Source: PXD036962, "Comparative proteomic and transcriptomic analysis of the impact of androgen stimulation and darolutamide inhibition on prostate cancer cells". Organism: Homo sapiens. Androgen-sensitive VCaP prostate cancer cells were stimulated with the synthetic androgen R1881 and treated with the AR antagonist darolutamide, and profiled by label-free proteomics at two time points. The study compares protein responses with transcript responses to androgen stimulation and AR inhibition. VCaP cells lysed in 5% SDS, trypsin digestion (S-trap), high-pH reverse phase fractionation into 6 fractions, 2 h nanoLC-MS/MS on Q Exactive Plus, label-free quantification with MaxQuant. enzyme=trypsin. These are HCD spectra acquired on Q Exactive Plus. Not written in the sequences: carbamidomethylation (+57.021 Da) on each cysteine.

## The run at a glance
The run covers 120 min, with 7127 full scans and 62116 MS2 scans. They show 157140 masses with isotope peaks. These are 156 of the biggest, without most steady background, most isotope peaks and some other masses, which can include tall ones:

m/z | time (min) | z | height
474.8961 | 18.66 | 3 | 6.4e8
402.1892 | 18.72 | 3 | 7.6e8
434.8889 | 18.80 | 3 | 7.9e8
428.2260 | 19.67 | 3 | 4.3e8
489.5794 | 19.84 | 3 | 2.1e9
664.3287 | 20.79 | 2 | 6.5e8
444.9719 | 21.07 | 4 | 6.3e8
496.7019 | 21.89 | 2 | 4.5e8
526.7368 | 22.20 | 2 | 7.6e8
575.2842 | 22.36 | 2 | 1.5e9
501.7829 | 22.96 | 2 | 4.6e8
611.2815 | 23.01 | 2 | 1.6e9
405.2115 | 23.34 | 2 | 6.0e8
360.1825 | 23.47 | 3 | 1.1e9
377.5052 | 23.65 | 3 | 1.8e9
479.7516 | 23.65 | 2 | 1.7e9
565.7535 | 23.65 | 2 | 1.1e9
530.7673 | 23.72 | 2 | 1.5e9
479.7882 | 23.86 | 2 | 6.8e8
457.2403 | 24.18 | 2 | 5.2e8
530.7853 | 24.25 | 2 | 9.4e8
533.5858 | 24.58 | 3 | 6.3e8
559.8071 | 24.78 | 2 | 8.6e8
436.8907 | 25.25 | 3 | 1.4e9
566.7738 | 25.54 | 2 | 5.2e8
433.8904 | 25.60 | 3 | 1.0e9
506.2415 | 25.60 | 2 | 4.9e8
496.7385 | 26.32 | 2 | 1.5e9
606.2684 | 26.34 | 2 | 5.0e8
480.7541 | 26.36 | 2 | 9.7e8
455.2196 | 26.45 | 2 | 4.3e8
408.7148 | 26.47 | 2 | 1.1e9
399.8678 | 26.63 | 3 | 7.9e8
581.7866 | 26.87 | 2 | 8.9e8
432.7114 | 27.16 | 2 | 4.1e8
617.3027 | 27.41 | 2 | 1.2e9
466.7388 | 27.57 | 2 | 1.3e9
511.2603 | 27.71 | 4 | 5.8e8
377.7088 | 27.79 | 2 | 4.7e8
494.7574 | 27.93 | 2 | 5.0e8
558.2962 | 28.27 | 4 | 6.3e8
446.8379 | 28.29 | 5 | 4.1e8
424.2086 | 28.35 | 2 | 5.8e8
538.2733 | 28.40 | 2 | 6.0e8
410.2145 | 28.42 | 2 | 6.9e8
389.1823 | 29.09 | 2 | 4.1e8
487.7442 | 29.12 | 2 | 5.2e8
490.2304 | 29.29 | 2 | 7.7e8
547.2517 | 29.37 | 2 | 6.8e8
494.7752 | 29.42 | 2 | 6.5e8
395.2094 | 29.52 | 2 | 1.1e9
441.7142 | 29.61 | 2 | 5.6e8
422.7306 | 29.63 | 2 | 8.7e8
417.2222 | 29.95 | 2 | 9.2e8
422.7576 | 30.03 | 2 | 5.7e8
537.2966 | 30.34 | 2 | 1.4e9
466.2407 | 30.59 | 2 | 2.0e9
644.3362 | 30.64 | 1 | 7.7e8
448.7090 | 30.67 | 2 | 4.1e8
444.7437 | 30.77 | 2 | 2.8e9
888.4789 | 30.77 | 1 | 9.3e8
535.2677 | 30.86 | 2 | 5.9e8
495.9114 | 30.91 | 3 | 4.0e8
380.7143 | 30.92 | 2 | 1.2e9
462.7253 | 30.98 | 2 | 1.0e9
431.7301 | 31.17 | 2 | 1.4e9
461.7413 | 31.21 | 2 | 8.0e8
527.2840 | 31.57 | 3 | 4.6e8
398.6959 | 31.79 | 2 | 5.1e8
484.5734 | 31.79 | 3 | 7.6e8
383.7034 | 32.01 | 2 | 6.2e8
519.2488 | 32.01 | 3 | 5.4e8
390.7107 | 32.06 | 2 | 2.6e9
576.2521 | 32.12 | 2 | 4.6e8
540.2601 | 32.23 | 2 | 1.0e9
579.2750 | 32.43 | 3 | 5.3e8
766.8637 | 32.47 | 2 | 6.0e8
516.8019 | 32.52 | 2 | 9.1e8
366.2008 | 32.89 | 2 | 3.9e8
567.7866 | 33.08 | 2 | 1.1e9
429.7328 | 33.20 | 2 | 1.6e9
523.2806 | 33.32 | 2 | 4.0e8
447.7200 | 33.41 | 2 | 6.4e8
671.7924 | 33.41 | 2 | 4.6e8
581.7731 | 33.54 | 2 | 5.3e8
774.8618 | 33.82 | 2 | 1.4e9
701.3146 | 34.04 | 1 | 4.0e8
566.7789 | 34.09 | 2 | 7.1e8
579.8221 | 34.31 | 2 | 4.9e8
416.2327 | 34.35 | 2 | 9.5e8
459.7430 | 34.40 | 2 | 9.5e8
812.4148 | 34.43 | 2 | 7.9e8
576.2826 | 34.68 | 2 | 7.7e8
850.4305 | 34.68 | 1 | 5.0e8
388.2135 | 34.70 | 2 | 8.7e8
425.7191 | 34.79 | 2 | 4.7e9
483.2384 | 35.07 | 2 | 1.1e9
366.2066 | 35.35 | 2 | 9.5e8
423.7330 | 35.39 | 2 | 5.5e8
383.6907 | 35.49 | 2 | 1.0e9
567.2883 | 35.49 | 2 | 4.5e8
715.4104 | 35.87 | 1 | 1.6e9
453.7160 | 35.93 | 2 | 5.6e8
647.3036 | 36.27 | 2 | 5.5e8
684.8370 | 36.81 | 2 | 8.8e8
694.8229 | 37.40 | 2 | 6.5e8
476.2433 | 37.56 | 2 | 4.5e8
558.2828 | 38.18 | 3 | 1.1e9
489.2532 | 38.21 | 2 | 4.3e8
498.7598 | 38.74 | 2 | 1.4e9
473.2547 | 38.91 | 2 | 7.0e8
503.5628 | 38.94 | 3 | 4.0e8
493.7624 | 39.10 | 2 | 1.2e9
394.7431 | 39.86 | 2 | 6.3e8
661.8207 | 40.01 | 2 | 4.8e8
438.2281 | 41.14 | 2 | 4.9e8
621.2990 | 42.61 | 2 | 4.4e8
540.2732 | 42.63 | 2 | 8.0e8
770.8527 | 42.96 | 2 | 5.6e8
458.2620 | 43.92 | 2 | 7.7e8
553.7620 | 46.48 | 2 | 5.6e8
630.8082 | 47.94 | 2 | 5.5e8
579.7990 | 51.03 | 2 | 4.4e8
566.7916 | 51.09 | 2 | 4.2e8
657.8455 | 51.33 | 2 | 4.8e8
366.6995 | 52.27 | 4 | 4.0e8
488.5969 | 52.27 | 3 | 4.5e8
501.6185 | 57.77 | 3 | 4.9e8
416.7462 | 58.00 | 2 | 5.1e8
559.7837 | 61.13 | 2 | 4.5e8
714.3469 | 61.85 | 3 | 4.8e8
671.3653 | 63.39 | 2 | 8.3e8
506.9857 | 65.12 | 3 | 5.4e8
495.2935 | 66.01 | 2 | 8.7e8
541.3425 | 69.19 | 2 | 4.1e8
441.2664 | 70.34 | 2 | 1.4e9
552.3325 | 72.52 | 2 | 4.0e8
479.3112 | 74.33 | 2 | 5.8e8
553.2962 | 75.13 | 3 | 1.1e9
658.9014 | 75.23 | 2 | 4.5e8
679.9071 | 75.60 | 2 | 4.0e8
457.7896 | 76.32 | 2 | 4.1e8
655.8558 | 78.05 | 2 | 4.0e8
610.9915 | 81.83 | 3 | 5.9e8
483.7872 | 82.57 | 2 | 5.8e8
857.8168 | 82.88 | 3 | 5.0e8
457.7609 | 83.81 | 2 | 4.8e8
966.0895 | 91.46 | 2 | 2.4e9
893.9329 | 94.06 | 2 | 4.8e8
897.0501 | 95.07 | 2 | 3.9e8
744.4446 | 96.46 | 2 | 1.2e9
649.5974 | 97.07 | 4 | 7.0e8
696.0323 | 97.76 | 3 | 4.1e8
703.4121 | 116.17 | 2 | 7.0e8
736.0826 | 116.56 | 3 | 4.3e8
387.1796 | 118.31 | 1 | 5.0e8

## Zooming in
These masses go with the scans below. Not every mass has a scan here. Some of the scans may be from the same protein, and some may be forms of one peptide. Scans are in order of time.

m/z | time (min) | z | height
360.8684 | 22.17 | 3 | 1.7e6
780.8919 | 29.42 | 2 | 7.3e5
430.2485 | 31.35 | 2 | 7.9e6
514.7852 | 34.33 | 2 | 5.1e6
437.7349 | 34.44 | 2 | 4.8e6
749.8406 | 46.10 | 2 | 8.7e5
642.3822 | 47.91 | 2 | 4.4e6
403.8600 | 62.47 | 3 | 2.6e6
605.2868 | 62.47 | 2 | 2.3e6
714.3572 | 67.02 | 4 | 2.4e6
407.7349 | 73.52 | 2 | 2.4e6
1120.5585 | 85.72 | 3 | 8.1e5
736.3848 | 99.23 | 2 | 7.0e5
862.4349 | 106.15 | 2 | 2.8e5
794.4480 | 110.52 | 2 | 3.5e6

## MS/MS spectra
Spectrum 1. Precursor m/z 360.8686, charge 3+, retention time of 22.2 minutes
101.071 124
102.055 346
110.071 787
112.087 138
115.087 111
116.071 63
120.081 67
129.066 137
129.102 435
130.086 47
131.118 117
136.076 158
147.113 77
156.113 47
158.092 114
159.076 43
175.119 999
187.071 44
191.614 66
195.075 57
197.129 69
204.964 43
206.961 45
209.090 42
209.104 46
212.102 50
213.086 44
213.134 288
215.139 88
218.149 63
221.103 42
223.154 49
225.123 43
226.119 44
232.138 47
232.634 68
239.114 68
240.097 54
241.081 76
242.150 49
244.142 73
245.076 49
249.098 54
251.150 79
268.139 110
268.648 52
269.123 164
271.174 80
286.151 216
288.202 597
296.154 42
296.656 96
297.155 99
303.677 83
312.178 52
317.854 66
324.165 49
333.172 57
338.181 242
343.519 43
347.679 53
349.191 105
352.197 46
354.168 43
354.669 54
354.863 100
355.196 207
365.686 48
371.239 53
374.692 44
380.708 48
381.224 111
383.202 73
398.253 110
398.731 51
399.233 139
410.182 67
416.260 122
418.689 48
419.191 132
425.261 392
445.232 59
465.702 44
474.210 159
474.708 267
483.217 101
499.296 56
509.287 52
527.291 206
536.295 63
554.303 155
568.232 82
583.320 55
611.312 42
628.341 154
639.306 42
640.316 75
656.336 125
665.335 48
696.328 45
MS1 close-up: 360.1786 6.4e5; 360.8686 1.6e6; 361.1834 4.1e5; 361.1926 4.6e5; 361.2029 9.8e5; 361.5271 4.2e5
First choice: ERLQEHLR (confidence 99%)
Explained peaks:
  101.071 imm. Q
  102.055 a1
  110.071 imm. H
  112.087 imm. R-17
  158.092 y1-17
  175.119 y1
  213.134 y3^2
  223.154 internal-HL-28
  242.150 internal-LQ
  251.150 internal-HL
  268.139 b2-18
  268.648 y4-18^2
  269.123 b2-17
  271.174 y2-17
  286.151 b2
  288.202 y2
  317.854 y7^3
  333.172 y5-17^2
  354.863 p-18^3
  355.196 p-17^3
  371.239 a3
  381.224 b3-18
  398.253 internal-RLQ
  399.233 b3
  425.261 y3
  445.232 b7-17^2
  499.296 a4
  509.287 b4-18
  527.291 b4
  536.295 y4-18
  554.303 y4
  628.341 a5
  639.306 b5-17
  656.336 b5
  665.335 y5-17

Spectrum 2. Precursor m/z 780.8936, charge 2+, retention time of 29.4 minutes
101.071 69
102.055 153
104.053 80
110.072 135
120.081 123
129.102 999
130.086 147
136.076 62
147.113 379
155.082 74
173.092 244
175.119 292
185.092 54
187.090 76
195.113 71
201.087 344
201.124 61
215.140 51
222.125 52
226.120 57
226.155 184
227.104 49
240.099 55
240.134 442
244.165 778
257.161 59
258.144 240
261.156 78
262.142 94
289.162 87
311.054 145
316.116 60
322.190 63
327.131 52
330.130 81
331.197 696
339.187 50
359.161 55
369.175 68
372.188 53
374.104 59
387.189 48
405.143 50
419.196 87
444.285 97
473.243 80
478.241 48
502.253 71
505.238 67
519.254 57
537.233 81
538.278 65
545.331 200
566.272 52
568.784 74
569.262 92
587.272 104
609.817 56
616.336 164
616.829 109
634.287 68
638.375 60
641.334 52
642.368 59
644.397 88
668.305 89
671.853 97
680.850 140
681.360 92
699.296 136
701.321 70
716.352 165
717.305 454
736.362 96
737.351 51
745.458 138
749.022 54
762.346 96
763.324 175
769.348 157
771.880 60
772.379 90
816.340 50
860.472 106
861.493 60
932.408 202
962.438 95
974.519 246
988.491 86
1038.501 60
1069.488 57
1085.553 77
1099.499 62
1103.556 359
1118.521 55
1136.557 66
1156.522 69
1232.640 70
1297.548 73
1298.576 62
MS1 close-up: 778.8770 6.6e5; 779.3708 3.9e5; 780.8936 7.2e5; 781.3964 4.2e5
First choice: AEEKENDTVTISPK (confidence 99%)
Explained peaks:
  102.055 imm. E
  129.102 y1-18
  130.086 y1-17
  147.113 y1
  173.092 a2
  201.087 b2
  226.155 y2-18
  244.165 y2
  330.130 b3
  331.197 y3
  369.175 internal-EEK-18
  372.188 internal-KEN
  387.189 internal-EEK
  444.285 y4
  545.331 y5
  569.262 b5-18
  587.272 b5
  616.336 y11^2
  644.397 y6
  671.853 y12-18^2
  680.850 y12^2
  701.321 b6
  736.362 y13-18^2
  745.458 y7
  771.880 p-18^2
  772.379 p-17^2
  816.340 b7
  860.472 y8
  974.519 y9
  1085.553 y10-18
  1099.499 b10-18
  1103.556 y10

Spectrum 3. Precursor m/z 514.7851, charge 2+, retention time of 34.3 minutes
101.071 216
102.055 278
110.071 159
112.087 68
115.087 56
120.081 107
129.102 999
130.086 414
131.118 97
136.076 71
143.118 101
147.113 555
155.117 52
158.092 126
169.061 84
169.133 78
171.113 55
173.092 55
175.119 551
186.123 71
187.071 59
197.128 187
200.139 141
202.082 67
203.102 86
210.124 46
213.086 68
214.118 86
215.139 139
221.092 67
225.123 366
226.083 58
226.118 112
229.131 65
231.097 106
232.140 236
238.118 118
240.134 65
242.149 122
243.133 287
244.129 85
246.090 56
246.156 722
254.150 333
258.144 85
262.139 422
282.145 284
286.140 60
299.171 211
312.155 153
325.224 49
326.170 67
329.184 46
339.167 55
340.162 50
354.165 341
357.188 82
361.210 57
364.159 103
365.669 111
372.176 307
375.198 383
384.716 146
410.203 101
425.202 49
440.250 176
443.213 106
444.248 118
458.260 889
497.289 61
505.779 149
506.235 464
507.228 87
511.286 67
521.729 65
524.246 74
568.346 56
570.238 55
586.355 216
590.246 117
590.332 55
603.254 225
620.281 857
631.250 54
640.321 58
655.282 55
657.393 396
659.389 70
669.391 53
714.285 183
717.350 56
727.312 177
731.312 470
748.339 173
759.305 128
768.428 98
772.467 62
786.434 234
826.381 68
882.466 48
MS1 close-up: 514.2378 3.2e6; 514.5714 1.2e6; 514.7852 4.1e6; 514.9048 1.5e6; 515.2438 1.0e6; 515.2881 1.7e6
First choice: (fo)-LTEAKPVDK (confidence 90%)
Explained peaks:
  102.055 imm. E
  129.102 y1-18
  130.086 y1-17
  147.113 y1
  215.139 a2
  225.123 b2-18
  243.133 b2
  244.129 y2-18
  262.139 y2
  312.155 internal-PVD
  325.224 internal-KPV
  326.170 b6-17^2
  329.184 internal-EAK
  354.165 b3-18
  361.210 y3
  372.176 b3
  384.716 y7-18^2
  425.202 b4-18
  440.250 y4-18
  443.213 b4
  444.248 y8^2
  458.260 y4
  505.779 p-18^2
  568.346 y5-18
  586.355 y5
  657.393 y6
  768.428 y7-18
  786.434 y7

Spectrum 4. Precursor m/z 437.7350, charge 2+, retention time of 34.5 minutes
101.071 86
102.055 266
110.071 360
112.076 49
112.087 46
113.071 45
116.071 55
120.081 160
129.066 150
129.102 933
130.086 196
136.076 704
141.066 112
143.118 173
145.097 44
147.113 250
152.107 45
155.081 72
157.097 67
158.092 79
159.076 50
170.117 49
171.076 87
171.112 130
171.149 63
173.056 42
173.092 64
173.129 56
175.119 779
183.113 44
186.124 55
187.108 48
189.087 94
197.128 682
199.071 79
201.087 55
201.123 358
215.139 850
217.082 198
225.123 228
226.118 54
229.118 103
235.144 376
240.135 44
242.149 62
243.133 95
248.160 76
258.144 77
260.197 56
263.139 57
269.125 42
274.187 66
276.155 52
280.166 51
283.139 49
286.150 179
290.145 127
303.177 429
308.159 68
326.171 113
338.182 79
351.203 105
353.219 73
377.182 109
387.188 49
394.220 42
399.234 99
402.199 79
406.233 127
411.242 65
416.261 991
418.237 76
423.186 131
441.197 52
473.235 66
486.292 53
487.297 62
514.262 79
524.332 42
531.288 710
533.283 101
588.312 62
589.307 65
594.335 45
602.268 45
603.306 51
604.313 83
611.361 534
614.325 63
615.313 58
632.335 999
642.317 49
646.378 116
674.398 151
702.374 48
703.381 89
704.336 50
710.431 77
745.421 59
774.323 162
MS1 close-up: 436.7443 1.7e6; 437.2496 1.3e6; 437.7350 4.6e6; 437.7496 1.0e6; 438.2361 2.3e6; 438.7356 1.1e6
First choice: ELTDLQR (confidence 99%)
Explained peaks:
  101.071 imm. Q
  102.055 a1
  112.087 imm. R-17
  158.092 y1-17
  175.119 y1
  215.139 a2
  225.123 b2-18
  243.133 b2
  286.150 y2-17
  303.177 y2
  308.159 y5-17^2
  326.171 b3-18
  399.234 y3-17
  416.261 y3
  441.197 b4-18
  514.262 y4-17
  531.288 y4
  614.325 y5-18
  615.313 y5-17
  632.335 y5
  745.421 y6

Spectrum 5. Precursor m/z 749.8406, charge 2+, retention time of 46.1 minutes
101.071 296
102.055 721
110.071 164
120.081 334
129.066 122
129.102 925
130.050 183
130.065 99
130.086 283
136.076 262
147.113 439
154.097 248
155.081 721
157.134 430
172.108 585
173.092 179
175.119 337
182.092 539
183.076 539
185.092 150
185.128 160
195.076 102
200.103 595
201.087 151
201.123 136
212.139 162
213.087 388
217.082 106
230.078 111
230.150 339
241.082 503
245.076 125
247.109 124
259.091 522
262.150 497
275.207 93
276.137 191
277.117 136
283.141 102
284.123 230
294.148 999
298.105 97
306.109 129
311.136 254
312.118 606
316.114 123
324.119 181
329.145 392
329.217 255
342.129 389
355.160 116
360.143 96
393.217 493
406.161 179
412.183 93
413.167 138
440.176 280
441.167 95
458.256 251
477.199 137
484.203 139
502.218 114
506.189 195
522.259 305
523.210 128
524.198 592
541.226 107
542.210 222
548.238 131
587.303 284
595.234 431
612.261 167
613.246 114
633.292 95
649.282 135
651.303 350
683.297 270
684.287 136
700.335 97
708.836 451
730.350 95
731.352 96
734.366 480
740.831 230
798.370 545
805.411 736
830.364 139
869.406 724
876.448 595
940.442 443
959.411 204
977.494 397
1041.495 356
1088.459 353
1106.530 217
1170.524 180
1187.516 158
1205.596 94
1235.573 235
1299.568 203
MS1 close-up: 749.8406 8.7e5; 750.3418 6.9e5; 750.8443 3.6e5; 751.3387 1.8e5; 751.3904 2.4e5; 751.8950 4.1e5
First choice: QAEETAAFEEVM(ox)K (confidence 99%)
Explained peaks:
  101.071 a1
  102.055 imm. E
  120.081 imm. F
  129.102 y1-18
  130.086 y1-17
  147.113 y1
  155.081 internal-TA-18
  172.108 a2
  173.092 internal-TA
  182.092 b2-18
  183.076 b2-17
  200.103 b2
  201.087 internal-AE
  230.150 y2-64
  241.082 internal-EE-18
  247.109 internal-VM(ox)
  259.091 internal-EE
  276.137 y2-18
  277.117 internal-FE
  294.148 y2
  311.136 b3-18
  312.118 b3-17
  329.145 b3
  329.217 y3-64
  342.129 internal-EET-18
  360.143 internal-EET
  393.217 y3
  406.161 internal-FEE
  440.176 b4-18
  477.199 internal-AFEE
  522.259 y4
  541.226 b5-18
  542.210 b5-17
  587.303 y5-64
  612.261 b6-18
  613.246 b6-17
  633.292 y5-18
  651.303 y5
  683.297 b7-18
  684.287 b7-17
  734.366 y6-64
  740.831 p-18^2
  798.370 y6
  805.411 y7-64
  830.364 b8-18
  869.406 y7
  876.448 y8-64
  940.442 y8
  959.411 b9-18
  977.494 y9-64
  1041.495 y9
  1088.459 b10-18
  1106.530 y10-64
  1170.524 y10
  1187.516 b11-18
  1235.573 y11-64
  1299.568 y11

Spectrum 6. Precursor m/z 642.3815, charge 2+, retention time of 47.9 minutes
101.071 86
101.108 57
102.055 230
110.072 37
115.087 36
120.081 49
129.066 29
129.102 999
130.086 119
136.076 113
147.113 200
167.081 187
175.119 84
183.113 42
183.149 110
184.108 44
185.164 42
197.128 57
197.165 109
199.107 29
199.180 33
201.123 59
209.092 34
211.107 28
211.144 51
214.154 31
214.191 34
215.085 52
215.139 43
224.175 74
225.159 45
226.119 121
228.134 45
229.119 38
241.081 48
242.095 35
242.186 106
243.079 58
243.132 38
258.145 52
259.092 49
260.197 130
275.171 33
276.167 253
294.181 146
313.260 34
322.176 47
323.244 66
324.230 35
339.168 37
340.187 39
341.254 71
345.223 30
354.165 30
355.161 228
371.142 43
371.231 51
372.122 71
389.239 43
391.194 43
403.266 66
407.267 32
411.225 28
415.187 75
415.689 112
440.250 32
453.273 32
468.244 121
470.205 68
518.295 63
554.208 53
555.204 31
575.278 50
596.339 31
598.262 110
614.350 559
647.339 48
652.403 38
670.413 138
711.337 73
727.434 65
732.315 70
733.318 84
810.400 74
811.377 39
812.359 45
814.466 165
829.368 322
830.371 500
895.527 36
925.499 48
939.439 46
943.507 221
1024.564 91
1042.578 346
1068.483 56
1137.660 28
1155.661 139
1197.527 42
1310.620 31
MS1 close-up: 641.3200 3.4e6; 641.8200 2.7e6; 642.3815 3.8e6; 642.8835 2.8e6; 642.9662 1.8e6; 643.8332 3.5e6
First choice: KLVESLPQEIK (confidence 99%)
Explained peaks:
  101.071 imm. Q
  101.108 a1
  102.055 imm. E
  129.102 y1-18
  130.086 y1-17
  147.113 y1
  214.191 a2
  224.175 b2-18
  225.159 b2-17
  242.186 b2
  260.197 y2
  313.260 a3
  323.244 b3-18
  324.230 b3-17
  341.254 b3
  355.161 internal-PQE
  371.231 y3-18
  389.239 y3
  453.273 b4-17
  468.244 internal-LPQE
  596.339 y5-18
  614.350 y5
  652.403 b6-18
  670.413 b6
  727.434 y6
  814.466 y7
  895.527 b8
  925.499 y8-18
  943.507 y8
  1024.564 b9
  1042.578 y9
  1137.660 b10
  1155.661 y10
Further peaks fit a co-eluting peptide: EPLLPPEDDTR/2 at m/z 641.32, with y1 175.119, y2 276.167, b3 340.187, y3 391.194, y6 732.315, y7 829.368

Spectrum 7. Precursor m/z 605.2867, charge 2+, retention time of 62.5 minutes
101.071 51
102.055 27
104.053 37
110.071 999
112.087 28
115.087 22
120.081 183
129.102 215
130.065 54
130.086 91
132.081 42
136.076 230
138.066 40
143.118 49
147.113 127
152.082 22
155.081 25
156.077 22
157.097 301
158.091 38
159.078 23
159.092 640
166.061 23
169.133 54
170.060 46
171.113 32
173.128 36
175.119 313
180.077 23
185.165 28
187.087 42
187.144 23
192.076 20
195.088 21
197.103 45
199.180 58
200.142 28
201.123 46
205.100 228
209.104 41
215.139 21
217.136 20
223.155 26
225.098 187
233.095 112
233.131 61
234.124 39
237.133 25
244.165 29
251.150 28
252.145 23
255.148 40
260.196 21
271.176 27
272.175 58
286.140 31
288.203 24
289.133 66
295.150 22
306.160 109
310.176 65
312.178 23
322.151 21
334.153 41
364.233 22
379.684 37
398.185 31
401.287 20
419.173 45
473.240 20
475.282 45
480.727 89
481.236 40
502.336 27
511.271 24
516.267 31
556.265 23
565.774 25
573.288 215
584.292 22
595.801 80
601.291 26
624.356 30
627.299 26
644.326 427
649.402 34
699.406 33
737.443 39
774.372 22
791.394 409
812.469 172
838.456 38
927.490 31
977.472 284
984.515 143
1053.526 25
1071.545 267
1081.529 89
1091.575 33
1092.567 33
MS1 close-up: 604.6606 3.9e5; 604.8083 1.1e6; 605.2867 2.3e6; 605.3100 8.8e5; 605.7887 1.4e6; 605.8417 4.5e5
First choice: TMWFAGGFHR (confidence 99%)
Explained peaks:
  104.053 imm. M
  110.071 imm. H
  112.087 imm. R-17
  120.081 imm. F
  158.091 y1-17
  159.092 imm. W
  175.119 y1
  205.100 a2
  233.095 b2
  295.150 y2-17
  306.160 internal-WF-28
  312.178 y2
  334.153 internal-WF
  419.173 b3
  480.727 y8-17^2
  516.267 y4
  556.265 y5-17
  573.288 y5
  627.299 y6-17
  644.326 y6
  774.372 y7-17
  791.394 y7
  977.472 y8

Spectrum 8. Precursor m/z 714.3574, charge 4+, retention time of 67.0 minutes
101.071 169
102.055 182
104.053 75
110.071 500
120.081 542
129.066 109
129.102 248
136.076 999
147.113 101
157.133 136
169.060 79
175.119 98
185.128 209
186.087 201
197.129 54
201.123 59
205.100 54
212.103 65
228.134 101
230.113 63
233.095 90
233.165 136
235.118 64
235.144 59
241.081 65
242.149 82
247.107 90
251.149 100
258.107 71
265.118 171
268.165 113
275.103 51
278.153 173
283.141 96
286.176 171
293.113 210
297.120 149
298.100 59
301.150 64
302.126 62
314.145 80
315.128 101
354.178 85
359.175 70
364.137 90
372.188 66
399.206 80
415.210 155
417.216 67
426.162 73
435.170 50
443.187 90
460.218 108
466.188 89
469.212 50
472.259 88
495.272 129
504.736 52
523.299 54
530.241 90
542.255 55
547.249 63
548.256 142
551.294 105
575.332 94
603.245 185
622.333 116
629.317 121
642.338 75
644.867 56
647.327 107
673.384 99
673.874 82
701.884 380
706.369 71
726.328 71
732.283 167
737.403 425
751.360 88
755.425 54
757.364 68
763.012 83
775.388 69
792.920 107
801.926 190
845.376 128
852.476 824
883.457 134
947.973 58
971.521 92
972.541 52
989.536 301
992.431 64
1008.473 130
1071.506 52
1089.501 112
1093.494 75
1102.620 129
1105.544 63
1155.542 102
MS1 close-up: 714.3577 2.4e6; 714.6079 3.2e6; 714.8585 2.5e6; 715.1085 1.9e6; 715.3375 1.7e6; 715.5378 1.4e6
First choice: LATMMVQGQEYEAGGSVIHPLNLHMK (confidence 99%)
Explained peaks:
  101.071 imm. Q
  102.055 imm. E
  104.053 imm. M
  110.071 imm. H
  129.066 internal-AG
  129.102 y1-18
  136.076 imm. Y
  147.113 y1
  157.133 a2
  185.128 b2
  186.087 internal-QG
  205.100 internal-TM-28
  228.134 internal-VQ
  230.113 internal-QE-28
  233.095 internal-TM
  235.118 internal-HP
  251.149 internal-IH
  258.107 internal-QE
  265.118 internal-EY-28
  268.165 b3-18
  275.103 internal-EY-18
  278.153 y2
  286.176 b3
  293.113 internal-EY
  297.120 internal-GQE-18
  301.150 internal-GGSV
  314.145 internal-QGQ
  315.128 internal-GQE
  359.175 internal-MVQ
  364.137 internal-TMM
  399.206 b4-18
  415.210 y3
  417.216 b4
  435.170 internal-ATMM
  443.187 internal-QGQE
  495.272 y8^2
  530.241 b5-18
  548.256 b5
  575.332 internal-PLNLH
  629.317 b6-18
  642.338 y5
  644.867 y11^2
  647.327 b6
  701.884 y13^2
  706.369 internal-PLNLHM
  737.403 y14^2
  755.425 y6
  775.388 b7
  792.920 y15-18^2
  801.926 y15^2
  852.476 y7
  883.457 y16^2
  947.973 y17^2
  989.536 y8
  1089.501 b10
  1102.620 y9
  1155.542 b22-17^2

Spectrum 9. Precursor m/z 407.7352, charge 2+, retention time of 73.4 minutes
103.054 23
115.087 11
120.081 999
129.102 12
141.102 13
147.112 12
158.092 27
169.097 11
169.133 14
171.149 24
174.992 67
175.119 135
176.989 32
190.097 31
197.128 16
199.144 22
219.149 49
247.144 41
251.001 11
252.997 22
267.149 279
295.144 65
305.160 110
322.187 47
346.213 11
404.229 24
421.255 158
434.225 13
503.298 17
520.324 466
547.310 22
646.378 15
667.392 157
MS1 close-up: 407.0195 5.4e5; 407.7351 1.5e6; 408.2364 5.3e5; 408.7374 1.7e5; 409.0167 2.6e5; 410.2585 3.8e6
First choice: APQPVFR (confidence 90%)
Explained peaks:
  120.081 imm. F
  141.102 a2
  158.092 y1-17
  169.097 b2
  169.133 internal-PV-28
  175.119 y1
  197.128 internal-PV
  219.149 internal-VF-28
  247.144 internal-VF
  305.160 y2-17
  322.187 y2
  404.229 y3-17
  421.255 y3

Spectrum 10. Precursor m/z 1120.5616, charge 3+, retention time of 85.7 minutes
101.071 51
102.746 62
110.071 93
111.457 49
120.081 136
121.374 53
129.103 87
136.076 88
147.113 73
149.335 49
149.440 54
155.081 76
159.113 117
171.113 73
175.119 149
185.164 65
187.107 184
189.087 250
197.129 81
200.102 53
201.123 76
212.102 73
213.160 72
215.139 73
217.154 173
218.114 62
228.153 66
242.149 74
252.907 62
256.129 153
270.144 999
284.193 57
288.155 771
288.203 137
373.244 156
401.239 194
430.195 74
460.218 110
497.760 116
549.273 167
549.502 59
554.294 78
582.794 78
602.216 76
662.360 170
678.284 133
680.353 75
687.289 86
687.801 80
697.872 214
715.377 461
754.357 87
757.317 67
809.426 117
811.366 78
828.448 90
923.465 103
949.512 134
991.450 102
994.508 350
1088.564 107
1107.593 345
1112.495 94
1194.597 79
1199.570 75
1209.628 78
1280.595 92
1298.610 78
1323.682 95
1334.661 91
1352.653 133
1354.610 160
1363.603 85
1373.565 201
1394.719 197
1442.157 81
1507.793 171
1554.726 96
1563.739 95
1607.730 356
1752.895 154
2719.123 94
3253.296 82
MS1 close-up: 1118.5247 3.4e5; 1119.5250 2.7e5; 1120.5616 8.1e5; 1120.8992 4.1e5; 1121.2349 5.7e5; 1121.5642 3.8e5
First choice: TSVLPNSLHIFNAISGTPTSTMVHGMTSSSSVV (confidence 90%)
Explained peaks:
  110.071 imm. H
  120.081 imm. F
  189.087 b2
  217.154 y2
  256.129 internal-GTP
  270.144 b3-18
  288.155 b3
  373.244 a4
  401.239 b4
  662.360 b12^2
  697.872 b13^2
  949.512 b9
  991.450 y10
  1323.682 b12
  1394.719 b13
  1563.739 b31-17^2
  1607.730 y16
  1752.895 b17

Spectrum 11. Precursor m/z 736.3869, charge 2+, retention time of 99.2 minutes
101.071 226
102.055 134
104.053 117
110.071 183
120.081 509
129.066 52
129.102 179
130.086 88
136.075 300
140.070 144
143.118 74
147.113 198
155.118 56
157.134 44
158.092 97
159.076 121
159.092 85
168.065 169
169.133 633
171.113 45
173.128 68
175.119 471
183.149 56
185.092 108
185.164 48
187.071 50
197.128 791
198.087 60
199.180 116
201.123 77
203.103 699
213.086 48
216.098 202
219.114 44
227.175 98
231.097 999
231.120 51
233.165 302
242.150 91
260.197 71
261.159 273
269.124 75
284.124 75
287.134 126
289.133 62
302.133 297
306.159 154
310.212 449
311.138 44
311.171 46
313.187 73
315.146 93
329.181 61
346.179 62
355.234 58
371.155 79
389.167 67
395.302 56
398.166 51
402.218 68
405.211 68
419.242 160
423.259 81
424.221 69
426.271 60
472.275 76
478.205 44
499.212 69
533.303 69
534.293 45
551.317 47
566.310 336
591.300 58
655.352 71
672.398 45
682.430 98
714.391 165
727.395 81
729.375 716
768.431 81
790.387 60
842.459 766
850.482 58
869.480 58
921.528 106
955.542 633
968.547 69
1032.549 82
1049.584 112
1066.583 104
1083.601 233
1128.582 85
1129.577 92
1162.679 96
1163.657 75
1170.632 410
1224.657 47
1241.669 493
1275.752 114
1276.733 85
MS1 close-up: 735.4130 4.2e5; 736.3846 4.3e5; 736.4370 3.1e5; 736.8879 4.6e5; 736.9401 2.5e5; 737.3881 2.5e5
First choice: TEASQLLYFLMR (confidence 99%)
Explained peaks:
  101.071 imm. Q
  102.055 imm. E
  104.053 imm. M
  120.081 imm. F
  136.075 imm. Y
  158.092 y1-17
  159.076 internal-AS
  175.119 y1
  198.087 internal-SQ-18
  199.180 internal-LL-28
  203.103 a2
  213.086 b2-18
  216.098 internal-SQ
  227.175 internal-LL
  231.097 b2
  233.165 internal-FL-28
  242.150 internal-QL
  261.159 internal-FL
  269.124 internal-ASQ-18
  284.124 b3-18
  287.134 internal-ASQ
  289.133 y2-17
  302.133 b3
  306.159 y2
  311.138 internal-YF
  311.171 internal-SQL-18
  329.181 internal-SQL
  355.234 internal-QLL
  371.155 b4-18
  389.167 b4
  402.218 y3-17
  419.242 y3
  424.221 internal-LYF
  499.212 b5-18
  566.310 y4
  729.375 y5
  842.459 y6
  955.542 y7
  1066.583 y8-17
  1083.601 y8
  1170.632 y9
  1241.669 y10

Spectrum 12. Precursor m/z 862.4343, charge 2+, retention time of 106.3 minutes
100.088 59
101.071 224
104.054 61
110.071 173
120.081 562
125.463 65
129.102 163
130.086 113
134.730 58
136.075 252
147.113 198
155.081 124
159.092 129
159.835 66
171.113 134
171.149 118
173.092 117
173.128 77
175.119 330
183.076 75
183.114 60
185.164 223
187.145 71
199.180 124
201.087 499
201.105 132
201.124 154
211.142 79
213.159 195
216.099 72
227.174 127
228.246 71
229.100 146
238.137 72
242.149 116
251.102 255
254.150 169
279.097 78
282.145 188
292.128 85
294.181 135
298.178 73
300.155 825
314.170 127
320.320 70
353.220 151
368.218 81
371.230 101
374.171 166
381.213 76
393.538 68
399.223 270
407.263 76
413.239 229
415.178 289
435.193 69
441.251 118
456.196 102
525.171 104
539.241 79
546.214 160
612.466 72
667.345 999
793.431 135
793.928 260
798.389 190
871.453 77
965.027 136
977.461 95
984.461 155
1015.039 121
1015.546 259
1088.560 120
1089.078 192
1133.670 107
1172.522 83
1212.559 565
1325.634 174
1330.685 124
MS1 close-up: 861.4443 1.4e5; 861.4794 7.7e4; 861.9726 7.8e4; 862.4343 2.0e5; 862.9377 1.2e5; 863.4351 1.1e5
First choice: EAVVLPMWMPEFFK (confidence 99%)
Explained peaks:
  104.054 imm. M
  120.081 imm. F
  129.102 y1-18
  130.086 y1-17
  147.113 y1
  159.092 imm. W
  171.113 internal-AV
  173.092 a2
  183.076 b2-18
  185.164 internal-VL-28
  201.087 b2
  201.105 internal-PM-28
  211.142 internal-LP
  213.159 internal-VL
  229.100 internal-PM
  282.145 b3-18
  294.181 y2
  300.155 b3
  371.230 a4
  374.171 internal-PEF
  381.213 b4-18
  399.223 b4
  415.178 internal-PMW
  441.251 y3
  667.345 y5
  798.389 y6
  984.461 y7
  1212.559 y9
  1325.634 y10

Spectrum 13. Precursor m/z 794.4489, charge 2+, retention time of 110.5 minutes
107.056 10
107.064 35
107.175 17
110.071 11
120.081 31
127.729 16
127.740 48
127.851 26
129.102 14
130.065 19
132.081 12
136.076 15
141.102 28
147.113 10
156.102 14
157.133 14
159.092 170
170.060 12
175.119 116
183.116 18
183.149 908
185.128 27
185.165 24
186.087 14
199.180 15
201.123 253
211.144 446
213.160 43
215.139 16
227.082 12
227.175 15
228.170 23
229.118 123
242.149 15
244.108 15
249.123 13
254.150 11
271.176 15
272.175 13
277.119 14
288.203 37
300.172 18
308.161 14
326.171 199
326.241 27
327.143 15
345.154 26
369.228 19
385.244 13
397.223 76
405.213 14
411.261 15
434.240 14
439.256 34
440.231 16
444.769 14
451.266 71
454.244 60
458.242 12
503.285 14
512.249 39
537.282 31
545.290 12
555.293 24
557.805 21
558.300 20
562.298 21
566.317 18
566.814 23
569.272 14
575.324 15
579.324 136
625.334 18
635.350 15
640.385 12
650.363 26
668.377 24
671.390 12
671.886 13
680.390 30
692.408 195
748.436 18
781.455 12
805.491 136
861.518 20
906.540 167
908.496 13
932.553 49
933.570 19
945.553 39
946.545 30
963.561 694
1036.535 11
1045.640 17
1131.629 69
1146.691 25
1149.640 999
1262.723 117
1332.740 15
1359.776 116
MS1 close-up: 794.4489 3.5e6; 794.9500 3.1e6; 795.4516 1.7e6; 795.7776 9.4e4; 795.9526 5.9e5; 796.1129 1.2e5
First choice: DIPIWGTLIQYIR (confidence 99%)
Explained peaks:
  136.076 imm. Y
  159.092 imm. W
  175.119 y1
  183.149 internal-IP-28
  199.180 internal-LI-28
  201.123 a2
  211.144 internal-IP
  215.139 internal-TL
  227.175 internal-LI
  229.118 b2
  242.149 internal-IQ
  244.108 internal-WG
  271.176 y2-17
  272.175 internal-IW-28
  288.203 y2
  300.172 internal-IW
  308.161 b3-18
  326.171 b3
  327.143 internal-WGT-18
  345.154 internal-WGT
  385.244 internal-GTLI
  397.223 internal-PIW
  405.213 internal-IQY
  411.261 a4
  434.240 y3-17
  439.256 b4
  444.769 y7-18^2
  451.266 y3
  454.244 internal-PIWG
  458.242 internal-IWGT
  555.293 internal-PIWGT
  562.298 y4-17
  566.317 y9-18^2
  566.814 y9-17^2
  575.324 y9^2
  579.324 y4
  625.334 b5
  668.377 internal-PIWGTL
  671.390 y11-18^2
  671.886 y11-18^2+i
  680.390 y11^2
  692.408 y5
  805.491 y6
  906.540 y7
  945.553 y8-18
  963.561 y8
  1131.629 y9-18
  1149.640 y9
  1262.723 y10
  1359.776 y11

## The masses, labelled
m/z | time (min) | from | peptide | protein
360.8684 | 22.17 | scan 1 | ERLQEHLR | SPTBN2
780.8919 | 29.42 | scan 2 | AEEKENDTVTISPK | TCF20
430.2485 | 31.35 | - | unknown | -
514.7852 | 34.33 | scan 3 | (fo)-LTEAKPVDK | MRPL12
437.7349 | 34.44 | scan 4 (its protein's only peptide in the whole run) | ELTDLQR | UBE2D4 (rests on one peptide)
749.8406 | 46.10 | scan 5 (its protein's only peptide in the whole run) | QAEETAAFEEVM(ox)K | CRTC1 (rests on one peptide)
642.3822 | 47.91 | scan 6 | KLVESLPQEIK | MRPL12
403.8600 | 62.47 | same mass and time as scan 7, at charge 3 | TMWFAGGFHR | LPCAT1
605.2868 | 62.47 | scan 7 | TMWFAGGFHR | LPCAT1
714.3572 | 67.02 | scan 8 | LATMMVQGQEYEAGGSVIHPLNLHMK | PCYOX1
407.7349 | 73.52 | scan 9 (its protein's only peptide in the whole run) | APQPVFR | OBSCN (rests on one peptide)
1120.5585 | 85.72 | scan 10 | TSVLPNSLHIFNAISGTPTSTMVHGMTSSSSVV | DOCK9
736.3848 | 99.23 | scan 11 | TEASQLLYFLMR | DOCK9 (or a close relative)
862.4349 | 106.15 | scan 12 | EAVVLPMWMPEFFK | KATNA1
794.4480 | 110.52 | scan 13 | DIPIWGTLIQYIR | LPCAT1

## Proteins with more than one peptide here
- Scans 3 and 6: 2 peptides of Large ribosomal subunit protein bL12m (MRPL12, P52815). These scans cover residues 134-142 and 163-173 of its 198 residues.
- Scans 7 and 13: 2 peptides of Lysophosphatidylcholine acyltransferase 1 (LPCAT1, Q8NF37). These scans cover residues 105-114 and 159-171 of its 534 residues.
- Scans 10 and 11: 2 peptides of Isoform 4 of Dedicator of cytokinesis protein 9 (DOCK9, Q9BZ29-4). These scans cover residues 1495-1506 and 2061-2093 of its 2093 residues. 1 of the peptides could also come from a close relative.